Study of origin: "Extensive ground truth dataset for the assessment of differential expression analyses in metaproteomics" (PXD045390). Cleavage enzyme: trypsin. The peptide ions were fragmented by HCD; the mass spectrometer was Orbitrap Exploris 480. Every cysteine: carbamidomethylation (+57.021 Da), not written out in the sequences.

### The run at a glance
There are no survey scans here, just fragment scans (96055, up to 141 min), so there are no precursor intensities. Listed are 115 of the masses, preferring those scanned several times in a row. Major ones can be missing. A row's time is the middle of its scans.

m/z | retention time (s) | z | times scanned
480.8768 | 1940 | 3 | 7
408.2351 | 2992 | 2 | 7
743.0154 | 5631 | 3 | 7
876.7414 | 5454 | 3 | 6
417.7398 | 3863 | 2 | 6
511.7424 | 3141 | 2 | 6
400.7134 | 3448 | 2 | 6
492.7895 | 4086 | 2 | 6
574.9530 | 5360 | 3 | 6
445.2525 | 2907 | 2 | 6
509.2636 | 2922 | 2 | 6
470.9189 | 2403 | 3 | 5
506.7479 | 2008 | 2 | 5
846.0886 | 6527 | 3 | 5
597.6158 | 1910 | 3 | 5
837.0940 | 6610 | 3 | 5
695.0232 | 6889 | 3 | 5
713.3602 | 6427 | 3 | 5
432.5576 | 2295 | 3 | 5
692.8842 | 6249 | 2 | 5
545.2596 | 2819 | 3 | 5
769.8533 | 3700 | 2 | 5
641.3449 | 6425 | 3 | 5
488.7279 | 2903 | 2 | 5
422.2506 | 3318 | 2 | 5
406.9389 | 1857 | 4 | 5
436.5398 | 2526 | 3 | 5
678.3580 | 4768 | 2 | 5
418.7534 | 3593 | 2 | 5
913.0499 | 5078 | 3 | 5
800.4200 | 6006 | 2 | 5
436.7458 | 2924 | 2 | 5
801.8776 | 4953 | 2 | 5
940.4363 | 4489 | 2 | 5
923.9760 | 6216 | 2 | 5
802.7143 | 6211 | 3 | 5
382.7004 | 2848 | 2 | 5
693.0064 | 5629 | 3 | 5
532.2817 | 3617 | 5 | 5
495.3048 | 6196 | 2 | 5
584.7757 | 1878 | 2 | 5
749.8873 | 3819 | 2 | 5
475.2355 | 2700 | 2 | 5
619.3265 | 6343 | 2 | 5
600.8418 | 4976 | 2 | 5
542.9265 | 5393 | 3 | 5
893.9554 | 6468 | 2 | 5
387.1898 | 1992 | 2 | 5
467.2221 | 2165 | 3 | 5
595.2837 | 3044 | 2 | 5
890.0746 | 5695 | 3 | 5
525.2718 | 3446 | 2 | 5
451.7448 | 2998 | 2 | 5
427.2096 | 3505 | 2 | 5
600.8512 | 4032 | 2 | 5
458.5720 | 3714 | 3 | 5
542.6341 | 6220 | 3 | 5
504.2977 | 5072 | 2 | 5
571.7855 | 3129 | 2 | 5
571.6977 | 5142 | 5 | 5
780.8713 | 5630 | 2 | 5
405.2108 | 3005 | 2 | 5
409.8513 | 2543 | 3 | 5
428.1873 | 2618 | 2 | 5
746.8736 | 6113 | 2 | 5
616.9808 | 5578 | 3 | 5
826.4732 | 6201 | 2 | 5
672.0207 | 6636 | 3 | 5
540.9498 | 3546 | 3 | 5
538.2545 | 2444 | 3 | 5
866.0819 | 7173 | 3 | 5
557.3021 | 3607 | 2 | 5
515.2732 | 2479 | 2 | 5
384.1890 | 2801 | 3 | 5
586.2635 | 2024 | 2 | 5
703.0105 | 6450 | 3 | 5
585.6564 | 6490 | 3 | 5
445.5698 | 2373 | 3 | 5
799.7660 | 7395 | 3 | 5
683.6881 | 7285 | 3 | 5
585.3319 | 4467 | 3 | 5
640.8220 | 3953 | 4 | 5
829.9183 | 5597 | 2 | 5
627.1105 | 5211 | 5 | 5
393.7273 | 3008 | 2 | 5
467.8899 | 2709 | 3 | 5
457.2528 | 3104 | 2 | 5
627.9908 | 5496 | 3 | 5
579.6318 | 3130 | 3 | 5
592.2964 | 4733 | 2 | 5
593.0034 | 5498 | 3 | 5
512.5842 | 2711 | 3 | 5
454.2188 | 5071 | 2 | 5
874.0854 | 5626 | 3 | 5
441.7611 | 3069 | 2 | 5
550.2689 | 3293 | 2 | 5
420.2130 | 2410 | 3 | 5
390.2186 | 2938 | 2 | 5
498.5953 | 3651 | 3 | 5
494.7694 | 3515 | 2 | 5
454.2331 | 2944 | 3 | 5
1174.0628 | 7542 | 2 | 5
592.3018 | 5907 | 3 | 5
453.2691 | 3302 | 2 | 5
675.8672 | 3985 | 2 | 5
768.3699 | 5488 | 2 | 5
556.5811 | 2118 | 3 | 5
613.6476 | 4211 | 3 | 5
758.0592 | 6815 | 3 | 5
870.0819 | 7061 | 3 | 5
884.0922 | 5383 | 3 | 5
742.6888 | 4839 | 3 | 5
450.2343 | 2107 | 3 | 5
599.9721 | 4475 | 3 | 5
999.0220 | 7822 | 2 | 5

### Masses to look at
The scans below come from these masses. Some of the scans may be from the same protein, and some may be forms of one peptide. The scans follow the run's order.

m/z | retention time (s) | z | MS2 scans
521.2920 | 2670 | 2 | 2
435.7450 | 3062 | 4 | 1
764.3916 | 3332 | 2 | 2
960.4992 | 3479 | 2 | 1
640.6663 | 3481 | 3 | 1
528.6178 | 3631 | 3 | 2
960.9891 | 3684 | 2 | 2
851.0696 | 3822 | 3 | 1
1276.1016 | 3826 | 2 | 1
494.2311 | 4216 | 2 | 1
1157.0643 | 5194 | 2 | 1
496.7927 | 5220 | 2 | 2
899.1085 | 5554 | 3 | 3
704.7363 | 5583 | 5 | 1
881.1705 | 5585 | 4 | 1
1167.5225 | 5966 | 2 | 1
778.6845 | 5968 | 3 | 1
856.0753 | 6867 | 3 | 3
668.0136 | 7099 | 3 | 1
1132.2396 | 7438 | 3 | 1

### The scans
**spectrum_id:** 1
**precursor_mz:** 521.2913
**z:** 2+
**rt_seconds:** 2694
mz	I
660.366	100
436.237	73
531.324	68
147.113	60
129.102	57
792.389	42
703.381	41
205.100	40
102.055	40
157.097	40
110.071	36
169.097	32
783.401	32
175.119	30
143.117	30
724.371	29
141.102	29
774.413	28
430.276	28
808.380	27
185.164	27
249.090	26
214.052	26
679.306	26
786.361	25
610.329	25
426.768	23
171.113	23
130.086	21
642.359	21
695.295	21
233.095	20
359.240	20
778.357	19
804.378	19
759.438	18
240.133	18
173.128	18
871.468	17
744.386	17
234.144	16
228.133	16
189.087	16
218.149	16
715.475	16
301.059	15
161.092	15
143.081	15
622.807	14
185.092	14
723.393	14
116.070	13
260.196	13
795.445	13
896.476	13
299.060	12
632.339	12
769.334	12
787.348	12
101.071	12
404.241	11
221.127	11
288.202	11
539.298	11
Matched peaks: 147.113 y1 +K; 218.149 y2 +A; 632.339 y6; 703.381 y7 +A; 774.413 y8 +A; 871.468 y9 +P; 436.237 y9^2+; 171.113 b2 +VA; 129.102 y1-18; 130.086 y1-17; 404.241 y9-64^2+; 143.117 a2
Best candidate: VAPAAVM[+15.9949]PAAK
Probability: 0.99
Further peaks fit a co-eluting peptide: QKTESETVETAALR/3 at m/z 521.60, with 175.119 y1; 288.202 y2; 359.240 y3; 430.276 y4; 531.324 y5; 660.366 y6; 759.438 y7

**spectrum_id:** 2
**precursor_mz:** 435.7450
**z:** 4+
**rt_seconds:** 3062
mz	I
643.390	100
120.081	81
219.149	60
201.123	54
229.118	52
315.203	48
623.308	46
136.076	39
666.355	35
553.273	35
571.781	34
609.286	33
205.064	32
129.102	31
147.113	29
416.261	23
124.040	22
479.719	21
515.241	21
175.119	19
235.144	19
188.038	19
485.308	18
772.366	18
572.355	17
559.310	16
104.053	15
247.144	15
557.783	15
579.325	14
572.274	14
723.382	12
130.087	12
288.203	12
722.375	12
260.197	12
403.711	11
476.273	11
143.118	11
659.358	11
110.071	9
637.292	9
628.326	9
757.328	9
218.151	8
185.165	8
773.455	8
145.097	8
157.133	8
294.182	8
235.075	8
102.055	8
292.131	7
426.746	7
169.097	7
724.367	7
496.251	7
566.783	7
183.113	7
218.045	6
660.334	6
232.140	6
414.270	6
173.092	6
Matched peaks: 147.113 y1 +K; 218.151 y2 +A; 315.203 y3 +P; 414.270 y4 +V; 485.308 y5 +A; 479.719 b8^2+; 515.241 b9^2+ +A; 571.781 b10^2+ +L; 628.326 b11^2+ +I; 129.102 y1-18; 130.087 y1-17; 201.123 y2-17; 102.055 imm E
Best candidate: RTEQDRGDALIAVPAK
Probability: 0.90

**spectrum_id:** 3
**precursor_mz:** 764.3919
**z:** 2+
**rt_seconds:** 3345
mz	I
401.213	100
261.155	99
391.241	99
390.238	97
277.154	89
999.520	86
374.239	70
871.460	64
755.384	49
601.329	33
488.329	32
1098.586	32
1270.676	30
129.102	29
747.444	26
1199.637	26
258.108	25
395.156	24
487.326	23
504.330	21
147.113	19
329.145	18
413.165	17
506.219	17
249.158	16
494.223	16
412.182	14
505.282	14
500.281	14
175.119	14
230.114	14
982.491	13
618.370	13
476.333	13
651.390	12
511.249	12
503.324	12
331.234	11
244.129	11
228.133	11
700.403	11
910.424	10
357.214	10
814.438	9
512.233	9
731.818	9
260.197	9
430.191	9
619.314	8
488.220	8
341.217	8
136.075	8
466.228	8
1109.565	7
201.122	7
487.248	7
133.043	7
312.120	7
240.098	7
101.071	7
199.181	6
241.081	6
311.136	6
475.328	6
Matched peaks: 175.119 y1 +R; 401.213 y3 +PE; 500.281 y4 +V; 601.329 y5 +T; 700.403 y6 +V; 814.438 y7 +N; 871.460 y8 +G; 999.520 y9 +Q; 1098.586 y10 +V; 1199.637 y11 +T; 1270.676 y12 +A; 258.108 b2 +QE; 329.145 b3 +A; 430.191 b4 +T; 982.491 y9-17; 240.098 b2-18; 241.081 b2-17; 311.136 b3-18; 312.120 b3-17; 412.182 b4-18; 413.165 b4-17; 511.249 b5-18; 512.233 b5-17; 910.424 b9-17; 1109.565 b11-18; 101.071 a1; 230.114 a2; 755.384 prec-18^2+; 201.122 TV internal; 228.133 VQ internal
Best candidate: QEATVQGNVTVPER
Probability: 0.99

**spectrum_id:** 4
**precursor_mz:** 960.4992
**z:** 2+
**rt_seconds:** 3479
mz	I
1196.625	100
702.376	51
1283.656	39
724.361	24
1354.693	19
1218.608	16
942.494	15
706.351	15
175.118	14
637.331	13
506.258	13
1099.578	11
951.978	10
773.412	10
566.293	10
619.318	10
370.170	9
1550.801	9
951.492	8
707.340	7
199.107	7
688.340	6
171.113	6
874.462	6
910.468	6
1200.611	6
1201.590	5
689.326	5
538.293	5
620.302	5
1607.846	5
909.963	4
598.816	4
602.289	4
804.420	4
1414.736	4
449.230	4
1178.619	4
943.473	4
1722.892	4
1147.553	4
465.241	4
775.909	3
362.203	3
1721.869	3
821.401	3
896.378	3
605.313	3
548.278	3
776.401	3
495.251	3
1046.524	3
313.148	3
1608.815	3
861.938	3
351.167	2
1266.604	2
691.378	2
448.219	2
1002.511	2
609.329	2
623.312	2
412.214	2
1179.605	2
Matched peaks: 362.203 y3 +SQK; 449.230 y4 +S; 506.258 y5 +G; 702.376 y7 +PV; 773.412 y8 +A; 874.462 y9 +T; 1002.511 y10 +Q; 1099.578 y11 +P; 1196.625 y12 +P; 598.816 y12^2+; 1283.656 y13 +S; 1354.693 y14 +A; 1550.801 y16 +PV; 775.909 y16^2+; 1607.846 y17 +G; 804.420 y17^2+; 1721.869 y18 +N; 909.963 y19^2+ +P; 199.107 b2 +TP; 313.148 b3 +N; 370.170 b4 +G; 566.293 b6 +PV; 637.331 b7 +A; 724.361 b8 +S; 1046.524 b11 +PPQ; 1218.608 b13 +TA; 1414.736 b15 +PV; 1178.619 y12-18; 1179.605 y12-17; 548.278 b6-18; 619.318 b7-18; 620.302 b7-17; 706.351 b8-18; 707.340 b8-17; 1200.611 b13-18; 1201.590 b13-17; 171.113 a2; 538.293 a6; 951.492 prec-18^2+; 951.978 prec-17^2+; 465.241 PNGPV internal; 495.251 PPQTA internal; 910.468 y19^2+ M+1
Best candidate: TPNGPVASPPQTAPVGSSQK
Probability: 0.99

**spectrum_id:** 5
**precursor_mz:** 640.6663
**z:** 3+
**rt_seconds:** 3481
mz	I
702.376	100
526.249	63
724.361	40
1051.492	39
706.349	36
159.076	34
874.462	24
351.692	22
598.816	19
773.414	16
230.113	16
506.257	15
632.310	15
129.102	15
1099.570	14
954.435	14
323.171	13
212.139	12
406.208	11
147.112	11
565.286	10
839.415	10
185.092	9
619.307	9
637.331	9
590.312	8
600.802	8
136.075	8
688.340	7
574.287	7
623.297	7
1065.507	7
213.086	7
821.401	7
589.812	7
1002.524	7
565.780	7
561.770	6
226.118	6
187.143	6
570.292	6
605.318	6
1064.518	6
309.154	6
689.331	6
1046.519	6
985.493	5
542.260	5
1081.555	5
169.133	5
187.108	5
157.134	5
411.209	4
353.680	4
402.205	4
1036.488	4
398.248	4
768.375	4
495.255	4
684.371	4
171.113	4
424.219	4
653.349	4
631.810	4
Same neutral mass as scan 4, in a different charge state and at about the same time. Recurring here: that scan's b11, y5, y7, y8, y9, y10, y11 and y12^2+.
Matched peaks: 147.112 y1 +K; 506.257 y5; 605.318 y6 +V; 702.376 y7 +P; 351.692 y7^2+; 773.414 y8 +A; 874.462 y9 +T; 1002.524 y10 +Q; 1099.570 y11 +P; 598.816 y12^2+ +P; 637.331 b7; 724.361 b8 +S; 1046.519 b11 +PPQ; 129.102 y1-18; 684.371 y7-18; 985.493 y10-17; 1081.555 y11-18; 589.812 y12-18^2+; 706.349 b8-18; 171.113 a2; 185.092 SP internal; 226.118 PQ internal; 323.171 PPQ internal; 424.219 PPQT internal; 495.255 PPQTA internal; 590.312 y12-18^2+ M+1
Best candidate: TPNGPVASPPQTAPVGSSQK
Probability: 0.99
Further peaks fit a co-eluting peptide: TGAPDADYETLK/2 at m/z 640.80, with 159.076 b2; 230.113 b3; 653.349 y5; 768.375 y6; 839.415 y7; 954.435 y8; 1051.492 y9

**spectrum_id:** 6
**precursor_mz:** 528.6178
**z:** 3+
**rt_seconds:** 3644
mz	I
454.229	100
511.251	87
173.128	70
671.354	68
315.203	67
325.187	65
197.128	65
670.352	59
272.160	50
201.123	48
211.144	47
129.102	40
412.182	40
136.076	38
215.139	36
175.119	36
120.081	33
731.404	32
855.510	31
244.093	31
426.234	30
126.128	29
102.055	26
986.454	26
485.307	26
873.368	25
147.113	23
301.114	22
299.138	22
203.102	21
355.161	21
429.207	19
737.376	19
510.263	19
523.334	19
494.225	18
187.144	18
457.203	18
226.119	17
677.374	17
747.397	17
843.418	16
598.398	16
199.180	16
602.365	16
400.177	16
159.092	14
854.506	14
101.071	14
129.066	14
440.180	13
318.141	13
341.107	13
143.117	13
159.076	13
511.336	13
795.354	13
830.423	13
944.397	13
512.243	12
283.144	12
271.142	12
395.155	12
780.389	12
Against scan 2, the neutral mass is about 156.12 Da lighter. Shared peaks include scan 2's y1, y3 and y5.
Matched peaks: 147.113 y1 +K; 315.203 y3 +PA; 485.307 y5 +AV; 598.398 y6 +I; 677.374 y13^2+; 873.368 b8; 986.454 b9 +L; 129.102 y1-18; 201.123 y2-17; 203.102 a2; 101.071 imm Q; 102.055 imm E
Best candidate: TEQDRGDALIAVPAK
Probability: 0.90

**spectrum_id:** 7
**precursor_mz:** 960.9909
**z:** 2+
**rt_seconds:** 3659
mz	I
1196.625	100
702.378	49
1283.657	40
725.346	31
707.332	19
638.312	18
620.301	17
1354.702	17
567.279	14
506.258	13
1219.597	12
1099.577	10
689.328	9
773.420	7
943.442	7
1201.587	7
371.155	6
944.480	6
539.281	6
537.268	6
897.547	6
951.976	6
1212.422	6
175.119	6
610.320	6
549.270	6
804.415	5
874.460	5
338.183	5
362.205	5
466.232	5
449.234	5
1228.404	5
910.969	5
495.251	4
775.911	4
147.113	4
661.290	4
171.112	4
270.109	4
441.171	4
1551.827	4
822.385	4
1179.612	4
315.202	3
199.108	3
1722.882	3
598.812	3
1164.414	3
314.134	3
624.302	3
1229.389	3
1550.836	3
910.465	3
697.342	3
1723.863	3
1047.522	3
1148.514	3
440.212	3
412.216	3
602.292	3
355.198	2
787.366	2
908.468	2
Against scan 4, the neutral mass is about 0.98 Da heavier. Shared peaks include that scan's y9, y11, y12, y12^2+, y13, y14, y16^2+ and y17^2+. Shifted by that mass: scan 4's b3 to 314.134, b4 to 371.155, b6 to 567.279, b7 to 638.312, b8 to 725.346.
Matched peaks: 147.113 y1 +K; 362.205 y3 +SQ; 449.234 y4 +S; 506.258 y5 +G; 702.378 y7 +PV; 773.420 y8 +A; 874.460 y9 +T; 1099.577 y11 +PQ; 1196.625 y12 +P; 598.812 y12^2+; 1283.657 y13 +S; 1354.702 y14 +A; 1550.836 y16 +PV; 775.911 y16^2+; 804.415 y17^2+ +G; 1722.882 y18 +N[+0.9840]; 910.465 y19^2+ +P; 199.108 b2 +TP; 314.134 b3 +N[+0.9840]; 371.155 b4 +G; 567.279 b6 +PV; 638.312 b7 +A; 725.346 b8 +S; 822.385 b9 +P; 1047.522 b11 +PQ; 1219.597 b13 +TA; 1179.612 y12-17; 549.270 b6-18; 620.301 b7-18; 707.332 b8-18; 1201.587 b13-18; 171.112 a2; 539.281 a6; 610.320 a7; 951.976 prec-18^2+; 270.109 PN[+0.9840]G internal; 355.198 PVAS internal; 466.232 PN[+0.9840]GPV internal; 537.268 PN[+0.9840]GPVA internal; 910.969 y19^2+ M+1; 1551.827 y16 M+1
Best candidate: TPN[+0.9840]GPVASPPQTAPVGSSQK
Probability: 0.99

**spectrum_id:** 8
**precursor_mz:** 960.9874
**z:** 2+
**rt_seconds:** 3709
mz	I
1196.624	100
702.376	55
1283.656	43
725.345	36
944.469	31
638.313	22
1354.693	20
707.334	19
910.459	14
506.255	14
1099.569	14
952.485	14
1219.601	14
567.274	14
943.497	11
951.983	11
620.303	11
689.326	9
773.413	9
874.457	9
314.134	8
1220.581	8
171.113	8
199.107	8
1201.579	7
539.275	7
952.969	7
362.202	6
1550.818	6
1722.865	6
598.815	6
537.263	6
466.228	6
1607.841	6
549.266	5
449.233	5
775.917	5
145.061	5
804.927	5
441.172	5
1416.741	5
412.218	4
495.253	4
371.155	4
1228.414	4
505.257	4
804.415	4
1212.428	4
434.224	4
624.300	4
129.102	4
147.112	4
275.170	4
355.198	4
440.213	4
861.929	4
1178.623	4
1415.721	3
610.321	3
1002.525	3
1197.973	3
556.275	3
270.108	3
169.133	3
Same precursor as scan 7. Recurring here: that scan's y12^2+, y13, y14, y16, y16^2+, y17^2+, y18 and y19^2+.
Matched peaks: 147.112 y1 +K; 275.170 y2 +Q; 362.202 y3 +S; 449.233 y4 +S; 506.255 y5 +G; 702.376 y7 +PV; 773.413 y8 +A; 874.457 y9 +T; 1002.525 y10 +Q; 1099.569 y11 +P; 1196.624 y12 +P; 598.815 y12^2+; 1283.656 y13 +S; 1354.693 y14 +A; 1550.818 y16 +PV; 775.917 y16^2+; 1607.841 y17 +G; 804.415 y17^2+; 1722.865 y18 +N[+0.9840]; 861.929 y18^2+; 910.459 y19^2+ +P; 199.107 b2 +TP; 314.134 b3 +N[+0.9840]; 371.155 b4 +G; 567.274 b6 +PV; 638.313 b7 +A; 725.345 b8 +S; 1219.601 b13; 1415.721 b15 +PV; 129.102 y1-18; 1178.623 y12-18; 549.266 b6-18; 620.303 b7-18; 707.334 b8-18; 1201.579 b13-18; 171.113 a2; 610.321 a7; 951.983 prec-18^2+; 952.485 prec-17^2+; 145.061 GS internal; 270.108 PN[+0.9840]G internal; 355.198 PVAS internal; 466.228 PN[+0.9840]GPV internal; 495.253 PPQTA internal; 537.263 PN[+0.9840]GPVA internal; 556.275 PVGSSQ internal
Best candidate: TPN[+0.9840]GPVASPPQTAPVGSSQK
Probability: 0.99

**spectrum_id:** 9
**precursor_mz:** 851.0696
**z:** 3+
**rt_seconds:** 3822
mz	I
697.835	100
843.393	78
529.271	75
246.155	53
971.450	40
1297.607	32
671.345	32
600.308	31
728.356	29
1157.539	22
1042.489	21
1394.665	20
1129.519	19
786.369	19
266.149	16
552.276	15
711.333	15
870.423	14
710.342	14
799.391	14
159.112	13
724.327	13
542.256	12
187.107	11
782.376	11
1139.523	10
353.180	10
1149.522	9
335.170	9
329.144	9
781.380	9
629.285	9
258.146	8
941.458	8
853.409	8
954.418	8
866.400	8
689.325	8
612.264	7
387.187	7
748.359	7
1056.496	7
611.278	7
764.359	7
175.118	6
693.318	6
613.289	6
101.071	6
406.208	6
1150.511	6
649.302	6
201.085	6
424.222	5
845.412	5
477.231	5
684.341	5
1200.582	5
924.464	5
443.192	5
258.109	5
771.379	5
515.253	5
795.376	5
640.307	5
Matched peaks: 175.118 y1 +R; 246.155 y2 +A; 529.271 y5 +PAD; 600.308 y6 +A; 671.345 y7 +A; 786.369 y8 +D; 843.393 y9 +G; 971.450 y10 +Q; 1042.489 y11 +A; 1129.519 y12 +S; 1297.607 y14 +PA; 1394.665 y15 +P; 697.835 y15^2+; 748.359 y16^2+ +T; 187.107 b2 +SV; 258.146 b3 +A; 387.187 b4 +E; 629.285 b6 +QN; 728.356 b7 +V; 799.391 b8 +A; 870.423 b9 +A; 941.458 b10 +A; 1056.496 b11 +D; 1157.539 b12 +T; 954.418 y10-17; 640.307 y14-18^2+; 689.325 y15-17^2+; 611.278 b6-18; 612.264 b6-17; 710.342 b7-18; 711.333 b7-17; 781.380 b8-18; 853.409 b9-17; 1139.523 b12-18; 159.112 a2; 201.085 AE internal; 258.109 EQ internal; 266.149 PPA internal; 329.144 AEQ internal; 353.180 PPAS internal; 552.276 PPASAQ internal; 101.071 imm Q
Best candidate: SVAEQNVAAADTPPASAQGDAAPADAR
Probability: 0.99

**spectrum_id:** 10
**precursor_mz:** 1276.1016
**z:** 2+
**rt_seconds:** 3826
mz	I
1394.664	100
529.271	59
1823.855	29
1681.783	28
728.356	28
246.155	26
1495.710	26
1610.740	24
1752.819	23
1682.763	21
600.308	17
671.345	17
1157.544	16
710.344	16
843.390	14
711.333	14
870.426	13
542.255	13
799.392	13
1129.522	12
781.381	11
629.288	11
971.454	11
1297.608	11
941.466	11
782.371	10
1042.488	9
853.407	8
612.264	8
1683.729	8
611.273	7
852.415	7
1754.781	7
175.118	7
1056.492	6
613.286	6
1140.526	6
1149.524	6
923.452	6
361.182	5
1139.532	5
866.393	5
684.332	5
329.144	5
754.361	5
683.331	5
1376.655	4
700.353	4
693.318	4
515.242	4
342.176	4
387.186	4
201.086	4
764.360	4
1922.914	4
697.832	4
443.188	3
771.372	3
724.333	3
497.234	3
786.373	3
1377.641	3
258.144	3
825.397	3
The same neutral mass as scan 9, in a different charge state and at about the same time. The peaks in common include scan 9's y8, y9, y10, y11, y12, y14, y15 and y15^2+.
Matched peaks: 175.118 y1 +R; 246.155 y2 +A; 361.182 y3 +D; 529.271 y5 +PA; 600.308 y6 +A; 671.345 y7 +A; 786.373 y8 +D; 843.390 y9 +G; 971.454 y10 +Q; 1042.488 y11 +A; 1129.522 y12 +S; 1297.608 y14 +PA; 1394.664 y15 +P; 697.832 y15^2+; 1495.710 y16 +T; 1610.740 y17 +D; 1681.783 y18 +A; 1752.819 y19 +A; 1823.855 y20 +A; 1922.914 y21 +V; 258.144 b3 +SVA; 387.186 b4 +E; 515.242 b5 +Q; 629.288 b6 +N; 728.356 b7 +V; 799.392 b8 +A; 870.426 b9 +A; 941.466 b10 +A; 1056.492 b11 +D; 1157.544 b12 +T; 1376.655 y15-18; 1377.641 y15-17; 497.234 b5-18; 611.273 b6-18; 612.264 b6-17; 710.344 b7-18; 711.333 b7-17; 781.381 b8-18; 782.371 b8-17; 852.415 b9-18; 853.407 b9-17; 923.452 b10-18; 1139.532 b12-18; 201.086 AE internal; 329.144 AEQ internal; 342.176 QNV internal; 443.188 AEQN internal; 1140.526 b12-18 M+1
Best candidate: SVAEQNVAAADTPPASAQGDAAPADAR
Probability: 0.99

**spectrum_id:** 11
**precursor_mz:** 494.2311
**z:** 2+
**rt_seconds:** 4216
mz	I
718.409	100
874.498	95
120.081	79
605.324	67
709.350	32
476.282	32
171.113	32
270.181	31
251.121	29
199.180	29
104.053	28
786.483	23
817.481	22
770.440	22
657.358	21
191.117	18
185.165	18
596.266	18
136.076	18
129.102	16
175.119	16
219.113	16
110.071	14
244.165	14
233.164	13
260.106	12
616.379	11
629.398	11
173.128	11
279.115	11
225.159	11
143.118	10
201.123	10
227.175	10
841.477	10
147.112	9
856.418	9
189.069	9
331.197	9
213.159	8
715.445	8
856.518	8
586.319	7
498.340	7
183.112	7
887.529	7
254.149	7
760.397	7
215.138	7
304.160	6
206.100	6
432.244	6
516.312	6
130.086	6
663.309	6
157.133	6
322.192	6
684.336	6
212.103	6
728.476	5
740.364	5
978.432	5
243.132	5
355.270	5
Matched peaks: 175.119 y1 +R; 304.160 y2 +E; 596.266 y4 +YE; 709.350 y5 +L; 856.418 y6 +F; 279.115 b2 +MF; 251.121 a2; 104.053 imm M; 120.081 imm F; 136.076 imm Y
Best candidate: MFLYEER
Probability: 0.99
Further peaks fit a co-eluting peptide: MGAVLANIAK/2 at m/z 494.29, with 147.112 y1; 189.069 b2; 260.106 b3; 516.312 y5; 629.398 y6; 856.518 y9

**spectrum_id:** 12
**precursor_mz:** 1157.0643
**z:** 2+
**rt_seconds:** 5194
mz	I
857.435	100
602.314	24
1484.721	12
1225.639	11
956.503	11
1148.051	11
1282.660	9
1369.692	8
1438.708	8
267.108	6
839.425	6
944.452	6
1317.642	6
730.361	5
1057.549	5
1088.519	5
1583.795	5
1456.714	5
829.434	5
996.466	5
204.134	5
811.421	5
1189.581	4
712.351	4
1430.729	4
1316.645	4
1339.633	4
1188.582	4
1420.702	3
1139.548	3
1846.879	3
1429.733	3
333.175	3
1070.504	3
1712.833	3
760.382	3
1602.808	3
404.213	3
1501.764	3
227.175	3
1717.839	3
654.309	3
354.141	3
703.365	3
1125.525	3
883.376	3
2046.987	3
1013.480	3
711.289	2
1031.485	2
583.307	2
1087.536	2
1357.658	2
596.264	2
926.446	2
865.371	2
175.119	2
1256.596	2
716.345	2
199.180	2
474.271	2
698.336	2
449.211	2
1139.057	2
Matched peaks: 204.134 y2 +GK; 333.175 y3 +E; 404.213 y4 +A; 602.314 y6 +PT; 703.365 y7 +T; 760.382 y8 +G; 857.435 y9 +P; 956.503 y10 +V; 1057.549 y11 +T; 1225.639 y13 +PA; 1282.660 y14 +G; 1369.692 y15 +S; 1484.721 y16 +D; 1583.795 y17 +V; 1712.833 y18 +E; 227.175 b2 +LL; 730.361 b7; 829.434 b8 +V; 944.452 b9 +D; 1031.485 b10 +S; 1256.596 b13 +GPA; 1357.658 b14 +T; 1456.714 b15 +V; 839.425 y9-18; 583.307 b6-18; 712.351 b7-18; 811.421 b8-18; 926.446 b9-18; 1013.480 b10-18; 1070.504 b11-18; 1339.633 b14-18; 1438.708 b15-18; 199.180 a2
Best candidate: LLTDGTEVDSGPATVPGTPTAEGK
Probability: 0.90

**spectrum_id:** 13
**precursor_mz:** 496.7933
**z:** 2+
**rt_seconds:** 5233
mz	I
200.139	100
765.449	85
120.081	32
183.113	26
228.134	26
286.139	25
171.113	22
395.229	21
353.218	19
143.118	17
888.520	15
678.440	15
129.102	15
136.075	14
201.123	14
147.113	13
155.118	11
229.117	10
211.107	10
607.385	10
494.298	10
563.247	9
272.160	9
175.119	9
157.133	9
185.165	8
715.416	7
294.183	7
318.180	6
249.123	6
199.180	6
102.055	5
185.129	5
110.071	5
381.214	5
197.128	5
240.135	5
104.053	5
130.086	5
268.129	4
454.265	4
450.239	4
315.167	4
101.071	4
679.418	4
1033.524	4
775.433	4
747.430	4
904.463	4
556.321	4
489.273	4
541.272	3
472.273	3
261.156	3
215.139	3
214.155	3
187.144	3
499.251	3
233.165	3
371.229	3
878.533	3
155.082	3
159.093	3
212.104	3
Matched peaks: 147.113 y1 +K; 294.183 y2 +F; 395.229 y3 +T; 494.298 y4 +V; 607.385 y5 +L; 765.449 y7 +SA; 878.533 y8 +L; 228.134 b2 +NL; 315.167 b3 +S; 129.102 y1-18; 130.086 y1-17; 747.430 y7-18; 211.107 b2-17; 200.139 a2; 157.133 AL-28 internal; 183.113 LS-18 internal; 185.129 AL internal; 201.123 LS internal; 249.123 TF internal; 272.160 LSA internal; 371.229 SALV internal; 120.081 imm F
Best candidate: NLSALVTFK
Probability: 0.99

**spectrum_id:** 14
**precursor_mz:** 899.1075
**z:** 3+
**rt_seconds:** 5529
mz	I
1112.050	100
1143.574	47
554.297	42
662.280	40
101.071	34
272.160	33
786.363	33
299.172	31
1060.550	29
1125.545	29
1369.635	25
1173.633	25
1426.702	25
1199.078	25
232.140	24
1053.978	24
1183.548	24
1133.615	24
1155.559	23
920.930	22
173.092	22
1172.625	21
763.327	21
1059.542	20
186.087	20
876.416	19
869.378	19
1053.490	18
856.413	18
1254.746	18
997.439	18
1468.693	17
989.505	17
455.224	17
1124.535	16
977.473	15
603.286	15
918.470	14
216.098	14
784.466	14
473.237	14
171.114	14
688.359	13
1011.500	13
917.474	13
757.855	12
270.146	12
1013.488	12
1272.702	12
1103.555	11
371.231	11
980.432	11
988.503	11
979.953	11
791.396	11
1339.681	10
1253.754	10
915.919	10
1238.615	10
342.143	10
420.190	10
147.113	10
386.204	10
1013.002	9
Matched peaks: 232.140 y2 +GR; 603.286 y6; 869.378 y8 +HE; 997.439 y9 +Q; 1183.548 y11 +SV; 1369.635 y12 +W; 1468.693 y13 +V; 856.413 y16^2+ +GSV; 920.930 y17^2+ +E; 977.473 y18^2+ +I; 1013.002 y19^2+ +A; 1112.050 y21^2+ +PT; 1155.559 y22^2+ +S; 1199.078 y23^2+ +S; 171.114 b2 +IG; 299.172 b3 +Q; 386.204 b4 +S; 473.237 b5 +S; 980.432 y9-17; 455.224 b5-18; 270.146 PTA internal; 101.071 imm Q
Best candidate: IGQSSPTAIEGSVVWSVQHEAGQDGR
Probability: 0.99
Further peaks fit a co-eluting peptide: TAVVSTINGDANVPFYK/2 at m/z 898.46, with 147.113 y1; 173.092 b2; 272.160 b3; 371.231 b4; 554.297 y4; 1124.535 y10; 1143.574 b12; 1339.681 b14

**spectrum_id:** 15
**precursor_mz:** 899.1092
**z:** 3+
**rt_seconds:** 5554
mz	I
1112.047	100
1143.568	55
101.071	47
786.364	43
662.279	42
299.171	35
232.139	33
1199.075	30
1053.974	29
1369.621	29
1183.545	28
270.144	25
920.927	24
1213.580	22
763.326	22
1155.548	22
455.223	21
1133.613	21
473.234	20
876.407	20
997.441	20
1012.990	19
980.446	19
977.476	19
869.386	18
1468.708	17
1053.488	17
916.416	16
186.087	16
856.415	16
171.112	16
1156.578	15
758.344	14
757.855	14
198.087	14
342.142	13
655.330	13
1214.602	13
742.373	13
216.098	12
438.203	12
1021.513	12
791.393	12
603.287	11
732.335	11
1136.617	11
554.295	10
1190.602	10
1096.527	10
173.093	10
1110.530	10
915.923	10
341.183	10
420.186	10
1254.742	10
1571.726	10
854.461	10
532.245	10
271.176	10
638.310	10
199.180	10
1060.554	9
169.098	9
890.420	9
Same precursor as scan 14 and at about the same time. The peaks in common include that scan's y13, y16^2+, y17^2+, y18^2+, y19^2+, y21^2+, y22^2+ and y23^2+.
Matched peaks: 232.139 y2 +GR; 532.245 y5 +GQD; 603.287 y6 +A; 732.335 y7 +E; 869.386 y8 +H; 997.441 y9 +Q; 1096.527 y10 +V; 1183.545 y11 +S; 1369.621 y12 +W; 1468.708 y13 +V; 856.415 y16^2+ +GSV; 920.927 y17^2+ +E; 977.476 y18^2+ +I; 1012.990 y19^2+ +A; 1112.047 y21^2+ +PT; 1155.548 y22^2+ +S; 1199.075 y23^2+ +S; 171.112 b2 +IG; 299.171 b3 +Q; 473.234 b5 +SS; 742.373 b8 +PTA; 455.223 b5-18; 1110.530 b12-18; 271.176 a3; 173.093 TA internal; 186.087 GQ internal; 198.087 QS-18 internal; 216.098 QS internal; 270.144 PTA internal; 101.071 imm Q
Best candidate: IGQSSPTAIEGSVVWSVQHEAGQDGR
Probability: 0.99

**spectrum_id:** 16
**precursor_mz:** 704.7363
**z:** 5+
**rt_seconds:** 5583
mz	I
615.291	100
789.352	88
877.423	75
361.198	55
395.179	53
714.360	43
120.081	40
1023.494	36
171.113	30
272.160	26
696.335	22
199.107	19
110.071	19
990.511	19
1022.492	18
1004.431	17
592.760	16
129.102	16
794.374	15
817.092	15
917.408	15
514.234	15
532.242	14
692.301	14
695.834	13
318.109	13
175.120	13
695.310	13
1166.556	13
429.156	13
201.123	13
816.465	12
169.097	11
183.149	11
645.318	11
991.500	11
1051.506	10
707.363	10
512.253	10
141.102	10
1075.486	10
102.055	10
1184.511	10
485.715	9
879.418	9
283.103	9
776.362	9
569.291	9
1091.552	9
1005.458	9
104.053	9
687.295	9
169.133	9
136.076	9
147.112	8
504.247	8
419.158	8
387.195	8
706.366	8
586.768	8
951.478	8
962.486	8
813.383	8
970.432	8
Matched peaks: 175.120 y1 +R; 361.198 y2 +W; 692.301 y5 +SED; 789.352 y6 +P; 395.179 y6^2+; 917.408 y8 +GA; 1004.431 y9 +S; 1075.486 y10 +A; 586.768 y11^2+ +P; 199.107 b2 +TP; 970.432 b9; 485.715 b9^2+; 1184.511 b11 +VD; 592.760 b11^2+; 171.113 a2; 102.055 imm E; 110.071 imm H; 120.081 imm F
Best candidate: TPVASHFDDVDIFAEVHNGKPAPASGAPSEDWR
Probability: 0.90
Further peaks fit a co-eluting peptide: MGETLYVPMPDR/2 at m/z 704.83, with 318.109 b3; 387.195 y3; 419.158 b4; 532.242 b5; 615.291 y5; 695.310 b6; 714.360 y6; 794.374 b7; 877.423 y7; 990.511 y8; 1091.552 y9

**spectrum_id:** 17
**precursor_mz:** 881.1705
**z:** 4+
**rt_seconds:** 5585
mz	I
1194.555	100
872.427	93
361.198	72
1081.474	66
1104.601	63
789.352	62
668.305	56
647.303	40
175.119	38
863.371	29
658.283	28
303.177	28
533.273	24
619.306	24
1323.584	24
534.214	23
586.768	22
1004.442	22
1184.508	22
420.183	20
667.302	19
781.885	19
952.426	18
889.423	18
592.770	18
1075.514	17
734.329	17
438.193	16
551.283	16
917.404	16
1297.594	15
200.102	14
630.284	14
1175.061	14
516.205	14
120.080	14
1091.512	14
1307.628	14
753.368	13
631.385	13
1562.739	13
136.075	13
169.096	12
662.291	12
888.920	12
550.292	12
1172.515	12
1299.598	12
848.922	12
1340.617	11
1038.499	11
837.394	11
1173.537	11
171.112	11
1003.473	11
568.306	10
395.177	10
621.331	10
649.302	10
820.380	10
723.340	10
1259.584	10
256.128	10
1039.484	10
Matched peaks: 175.119 y1 +R; 361.198 y2 +W; 789.352 y6; 395.177 y6^2+; 917.404 y8 +GA; 1004.442 y9 +S; 1172.515 y11 +PA; 586.768 y11^2+; 1340.617 y13 +PA; 820.380 y16^2+ +NGK; 888.920 y17^2+ +H; 1038.499 y20^2+ +AEV; 1184.508 b11; 592.770 b11^2+; 1297.594 b12 +I; 649.302 b12^2+; 872.427 b16^2+; 1323.584 y13-17; 662.291 y13-17^2+; 837.394 b8-18; 952.426 b9-18; 171.112 a2; 256.128 PAS internal; 120.080 imm F; 889.423 y17^2+ M+1
Best candidate: TPVASHFDDVDIFAEVHNGKPAPASGAPSEDWR isolated at M+2
Probability: 0.75
Lower-ranked matches: TPVASHFDDVDIFAEVHN[+0.9840]GKPAPASGAPSEDWR isolated at M+1 (prob. 0.10)

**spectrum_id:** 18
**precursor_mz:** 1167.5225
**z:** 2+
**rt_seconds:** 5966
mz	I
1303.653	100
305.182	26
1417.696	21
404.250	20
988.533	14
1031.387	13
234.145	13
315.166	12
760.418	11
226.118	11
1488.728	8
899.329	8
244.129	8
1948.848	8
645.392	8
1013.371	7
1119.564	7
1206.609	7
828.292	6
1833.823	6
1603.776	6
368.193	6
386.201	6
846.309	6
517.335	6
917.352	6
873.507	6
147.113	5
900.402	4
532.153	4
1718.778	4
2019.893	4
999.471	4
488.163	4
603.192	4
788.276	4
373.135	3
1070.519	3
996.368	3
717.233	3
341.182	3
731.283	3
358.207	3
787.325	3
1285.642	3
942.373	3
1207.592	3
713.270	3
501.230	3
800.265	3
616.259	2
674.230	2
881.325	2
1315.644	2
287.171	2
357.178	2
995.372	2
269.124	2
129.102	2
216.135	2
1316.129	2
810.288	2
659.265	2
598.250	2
Matched peaks: 147.113 y1 +K; 234.145 y2 +S; 305.182 y3 +A; 404.250 y4 +V; 517.335 y5 +I; 645.392 y6 +Q; 760.418 y7 +D; 873.507 y8 +I; 988.533 y9 +D; 1119.564 y10 +M; 1206.609 y11 +S; 1303.653 y12 +P; 1417.696 y13 +N; 1488.728 y14 +A; 1603.776 y15 +D; 1718.778 y16 +D; 1833.823 y17 +D; 1948.848 y18 +D; 2019.893 y19 +A; 244.129 b3 +GSV; 315.166 b4 +A; 386.201 b5 +A; 501.230 b6 +D; 616.259 b7 +D; 731.283 b8 +D; 846.309 b9 +D; 917.352 b10 +A; 1031.387 b11 +N; 129.102 y1-18; 287.171 y3-18; 1285.642 y12-18; 226.118 b3-18; 368.193 b5-18; 598.250 b7-18; 713.270 b8-18; 828.292 b9-18; 899.329 b10-18; 1013.371 b11-18; 216.135 a3; 358.207 a5; 357.178 IDQ internal; 373.135 AADD internal; 659.265 PSMDID internal
Best candidate: GSVAADDDDANPSMDIDQIVASK
Probability: 0.70
Lower-ranked matches: GSVAADDDDANPAM[+15.9949]DIDQIVASK (prob. 0.25)

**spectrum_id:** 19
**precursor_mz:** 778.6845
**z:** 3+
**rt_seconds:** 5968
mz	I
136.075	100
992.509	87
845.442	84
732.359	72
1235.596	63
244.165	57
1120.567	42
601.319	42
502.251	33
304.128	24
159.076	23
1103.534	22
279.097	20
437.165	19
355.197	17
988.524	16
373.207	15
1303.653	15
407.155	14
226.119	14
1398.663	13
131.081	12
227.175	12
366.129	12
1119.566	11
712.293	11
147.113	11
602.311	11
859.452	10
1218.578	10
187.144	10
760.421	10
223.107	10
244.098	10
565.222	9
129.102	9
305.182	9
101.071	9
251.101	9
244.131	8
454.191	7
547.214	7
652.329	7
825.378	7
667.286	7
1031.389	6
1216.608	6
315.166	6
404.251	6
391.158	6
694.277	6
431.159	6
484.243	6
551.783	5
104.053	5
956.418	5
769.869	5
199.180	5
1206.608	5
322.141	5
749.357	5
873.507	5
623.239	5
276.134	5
Matched peaks: 147.113 y1 +K; 305.182 y3 +AS; 404.251 y4 +V; 760.421 y7 +DQI; 873.507 y8 +I; 988.524 y9 +D; 1206.608 y11 +AM[+15.9949]; 1303.653 y12 +P; 652.329 y12^2+; 244.131 b3 +GSV; 315.166 b4 +A; 1031.389 b11; 129.102 y1-18; 226.119 b3-18; 101.071 imm Q; 104.053 imm M
Best candidate: GSVAADDDDANPAM[+15.9949]DIDQIVASK
Probability: 0.55
Lower-ranked matches: GSVAADDDDANPSMDIDQIVASK (prob. 0.35)

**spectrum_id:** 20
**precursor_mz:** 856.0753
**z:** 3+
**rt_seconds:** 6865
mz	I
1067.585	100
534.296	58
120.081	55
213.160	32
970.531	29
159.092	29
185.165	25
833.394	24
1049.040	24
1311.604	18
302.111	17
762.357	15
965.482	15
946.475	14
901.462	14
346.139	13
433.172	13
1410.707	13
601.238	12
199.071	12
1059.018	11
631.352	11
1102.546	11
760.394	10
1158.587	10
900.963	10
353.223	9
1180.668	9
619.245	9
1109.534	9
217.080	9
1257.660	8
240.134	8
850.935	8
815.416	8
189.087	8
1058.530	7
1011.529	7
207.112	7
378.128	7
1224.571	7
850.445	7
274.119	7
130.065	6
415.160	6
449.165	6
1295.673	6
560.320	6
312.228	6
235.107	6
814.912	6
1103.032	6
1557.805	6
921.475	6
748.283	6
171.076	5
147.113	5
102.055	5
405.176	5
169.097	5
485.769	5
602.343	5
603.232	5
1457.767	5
Matched peaks: 147.113 y1 +K; 560.320 y5; 631.352 y6 +A; 760.394 y7 +E; 970.531 y9 +PI; 485.769 y9^2+; 1067.585 y10 +P; 534.296 y10^2+; 1180.668 y11 +L; 1410.707 y13 +DD; 1557.805 y14 +F; 814.912 y15^2+ +A; 850.445 y16^2+ +A; 900.963 y17^2+ +T; 965.482 y18^2+ +E; 1058.530 y19^2+ +W; 217.080 b2 +ES; 199.071 b2-18; 346.139 b3-18; 433.172 b4-18; 619.245 b5-18; 102.055 a1; 189.087 a2; 207.112 SF-28 internal; 235.107 SF internal; 274.119 SW internal; 378.128 FDD internal; 405.176 AAFD internal; 449.165 AFDD internal; 120.081 imm F; 159.092 imm W; 815.416 y15^2+ M+1; 901.462 y17^2+ M+1
Best candidate: ESFSWETAAFDDLPPIEAGNNKK
Probability: 0.99
Further peaks fit a co-eluting peptide: WDVSDYLACGEGIAR/2 at m/z 856.39, with 302.111 b2; 762.357 y7; 833.394 y8; 946.475 y9; 1109.534 y10; 1224.571 y11; 1311.604 y12

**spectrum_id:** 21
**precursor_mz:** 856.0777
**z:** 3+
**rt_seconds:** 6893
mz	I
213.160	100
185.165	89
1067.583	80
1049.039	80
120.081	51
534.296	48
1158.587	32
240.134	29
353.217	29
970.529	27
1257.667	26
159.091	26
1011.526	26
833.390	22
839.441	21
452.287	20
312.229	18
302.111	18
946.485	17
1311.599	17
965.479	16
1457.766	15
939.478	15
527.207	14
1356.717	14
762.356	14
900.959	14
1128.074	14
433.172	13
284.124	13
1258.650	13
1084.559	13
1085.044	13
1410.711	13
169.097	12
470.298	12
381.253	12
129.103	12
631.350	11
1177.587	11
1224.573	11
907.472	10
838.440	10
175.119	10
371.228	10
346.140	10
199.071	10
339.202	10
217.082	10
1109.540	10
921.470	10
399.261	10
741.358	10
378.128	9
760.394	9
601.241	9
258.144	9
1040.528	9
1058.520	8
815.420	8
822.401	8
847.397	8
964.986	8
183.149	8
The same precursor as scan 20 and at about the same time. The peaks in common include that scan's y7, y9, y10, y10^2+, y13, y17^2+, y18^2+ and y19^2+.
Matched peaks: 631.350 y6; 760.394 y7 +E; 970.529 y9 +PI; 1067.583 y10 +P; 534.296 y10^2+; 1410.711 y13 +DDL; 900.959 y17^2+; 965.479 y18^2+ +E; 1058.520 y19^2+ +W; 217.082 b2 +ES; 129.103 y1-18; 199.071 b2-18; 346.140 b3-18; 433.172 b4-18; 378.128 FDD internal; 120.081 imm F; 159.091 imm W
Best candidate: ESFSWETAAFDDLPPIEAGNNKK
Probability: 0.90
Further peaks fit a co-eluting peptide: WDVSDYLACGEGIAR/2 at m/z 856.40, with 175.119 y1; 302.111 b2; 762.356 y7; 833.390 y8; 1109.540 y10; 1224.573 y11; 1311.599 y12

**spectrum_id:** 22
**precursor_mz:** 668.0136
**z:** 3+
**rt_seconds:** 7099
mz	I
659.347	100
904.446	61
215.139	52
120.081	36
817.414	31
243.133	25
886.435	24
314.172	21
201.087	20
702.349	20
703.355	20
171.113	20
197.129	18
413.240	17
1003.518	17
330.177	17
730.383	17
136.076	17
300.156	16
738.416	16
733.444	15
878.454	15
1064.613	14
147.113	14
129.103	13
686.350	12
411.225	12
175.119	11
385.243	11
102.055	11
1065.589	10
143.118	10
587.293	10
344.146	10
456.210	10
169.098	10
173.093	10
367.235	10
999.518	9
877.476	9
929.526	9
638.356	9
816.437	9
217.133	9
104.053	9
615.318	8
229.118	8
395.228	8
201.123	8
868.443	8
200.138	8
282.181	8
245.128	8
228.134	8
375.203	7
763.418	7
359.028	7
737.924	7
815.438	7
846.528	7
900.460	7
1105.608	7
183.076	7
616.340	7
Matched peaks: 175.119 y1 +R; 659.347 y6; 330.177 y6^2+; 730.383 y7 +A; 817.414 y8 +S; 904.446 y9 +S; 1003.518 y10 +V; 201.087 b2 +EA; 314.172 b3 +L; 413.240 b4 +V; 615.318 b6 +AM; 886.435 b9 +VDG; 999.518 b10 +L; 183.076 b2-18; 395.228 b4-18; 102.055 a1; 173.093 a2; 385.243 a4; 143.118 VA-28 internal; 169.098 AP internal; 171.113 VA internal; 104.053 imm M
Best candidate: EALVAMVDGLVSSAPSQATR
Probability: 0.99

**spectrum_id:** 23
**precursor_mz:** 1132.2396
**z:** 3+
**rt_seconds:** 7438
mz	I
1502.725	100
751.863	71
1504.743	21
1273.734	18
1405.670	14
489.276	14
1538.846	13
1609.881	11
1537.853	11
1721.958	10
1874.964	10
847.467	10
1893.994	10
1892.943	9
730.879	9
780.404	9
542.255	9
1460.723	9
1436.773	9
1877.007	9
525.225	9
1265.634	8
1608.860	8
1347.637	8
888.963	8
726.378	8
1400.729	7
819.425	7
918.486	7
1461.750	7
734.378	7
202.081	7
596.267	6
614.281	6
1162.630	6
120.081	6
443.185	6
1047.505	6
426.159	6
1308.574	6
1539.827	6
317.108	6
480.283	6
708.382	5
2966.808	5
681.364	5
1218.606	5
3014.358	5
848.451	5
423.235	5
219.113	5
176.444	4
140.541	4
Matched peaks: 489.276 y4; 1047.505 y10; 1405.670 y13 +PNF; 1502.725 y14 +P; 751.863 y14^2+; 202.081 b2 +NS; 317.108 b3 +D; 614.281 b6 +PSL; 1218.606 b12; 1347.637 b13 +E; 1460.723 b14 +I; 730.879 b14^2+; 780.404 b15^2+ +V; 1892.943 b18 +FSV; 596.267 b6-18; 1874.964 b18-18; 120.081 imm F
Best candidate: NSDPSLPASHLVEIVFSVPPNFEGGSIDSVQR
Probability: 0.90
Further peaks fit a co-eluting peptide: QADGAVLATYGETVVLATVVSAK/2 at m/z 1132.11, with 443.185 b5; 542.255 b6; 726.378 b8; 1273.734 y13; 1721.958 y17

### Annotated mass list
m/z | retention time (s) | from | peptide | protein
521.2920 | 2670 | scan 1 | VAPAAVM[+15.9949]PAAK | Transmembrane protein (Q1MCS3)
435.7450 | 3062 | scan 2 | RTEQDRGDALIAVPAK | Transmembrane protein (Q1MCS3)
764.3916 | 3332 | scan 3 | QEATVQGNVTVPER | Transmembrane protein (Q1MCS3)
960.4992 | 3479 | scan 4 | TPNGPVASPPQTAPVGSSQK | Transmembrane protein (Q1MCS3)
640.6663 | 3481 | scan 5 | TPNGPVASPPQTAPVGSSQK | Transmembrane protein (Q1MCS3)
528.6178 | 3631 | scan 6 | TEQDRGDALIAVPAK | Transmembrane protein (Q1MCS3)
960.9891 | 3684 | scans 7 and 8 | TPN[+0.9840]GPVASPPQTAPVGSSQK | Transmembrane protein (Q1MCS3)
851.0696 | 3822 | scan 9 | SVAEQNVAAADTPPASAQGDAAPADAR | Transmembrane protein (Q1MCS3)
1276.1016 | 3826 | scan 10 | SVAEQNVAAADTPPASAQGDAAPADAR | Transmembrane protein (Q1MCS3)
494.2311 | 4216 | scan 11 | MFLYEER | Transmembrane protein (Q1MCS3)
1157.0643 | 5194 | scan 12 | LLTDGTEVDSGPATVPGTPTAEGK | Transmembrane protein (Q1MCS3)
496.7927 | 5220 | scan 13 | NLSALVTFK | Transmembrane protein (Q1MCS3)
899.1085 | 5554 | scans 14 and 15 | IGQSSPTAIEGSVVWSVQHEAGQDGR | Transmembrane protein (Q1MCS3)
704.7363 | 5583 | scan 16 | TPVASHFDDVDIFAEVHNGKPAPASGAPSEDWR | Transmembrane protein (Q1MCS3)
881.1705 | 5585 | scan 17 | TPVASHFDDVDIFAEVHNGKPAPASGAPSEDWR isolated at M+2 (uncertain) | Transmembrane protein (Q1MCS3)
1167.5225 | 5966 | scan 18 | GSVAADDDDANPSMDIDQIVASK (uncertain) | Transmembrane protein (Q1MCS3), if the peptide is right
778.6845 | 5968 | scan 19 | GSVAADDDDANPAM[+15.9949]DIDQIVASK (uncertain) | -
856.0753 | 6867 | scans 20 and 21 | ESFSWETAAFDDLPPIEAGNNKK | Transmembrane protein (Q1MCS3)
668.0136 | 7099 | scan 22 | EALVAMVDGLVSSAPSQATR | Transmembrane protein (Q1MCS3)
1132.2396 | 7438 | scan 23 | NSDPSLPASHLVEIVFSVPPNFEGGSIDSVQR | Transmembrane protein (Q1MCS3)

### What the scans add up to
- Scans 1, 2, 3, 4, 5, 6, 7, 8, 9, 10, 11, 12, 13, 14, 15, 16, 17, 20, 21, 22 and 23: 14 peptides of Transmembrane protein (RL3767, Q1MCS3, Rhizobium johnstonii). These scans cover residues 370-436, 512-531, 599-725, 727-758 and 763-778 of its 851 residues. Scan 18 may belong here too.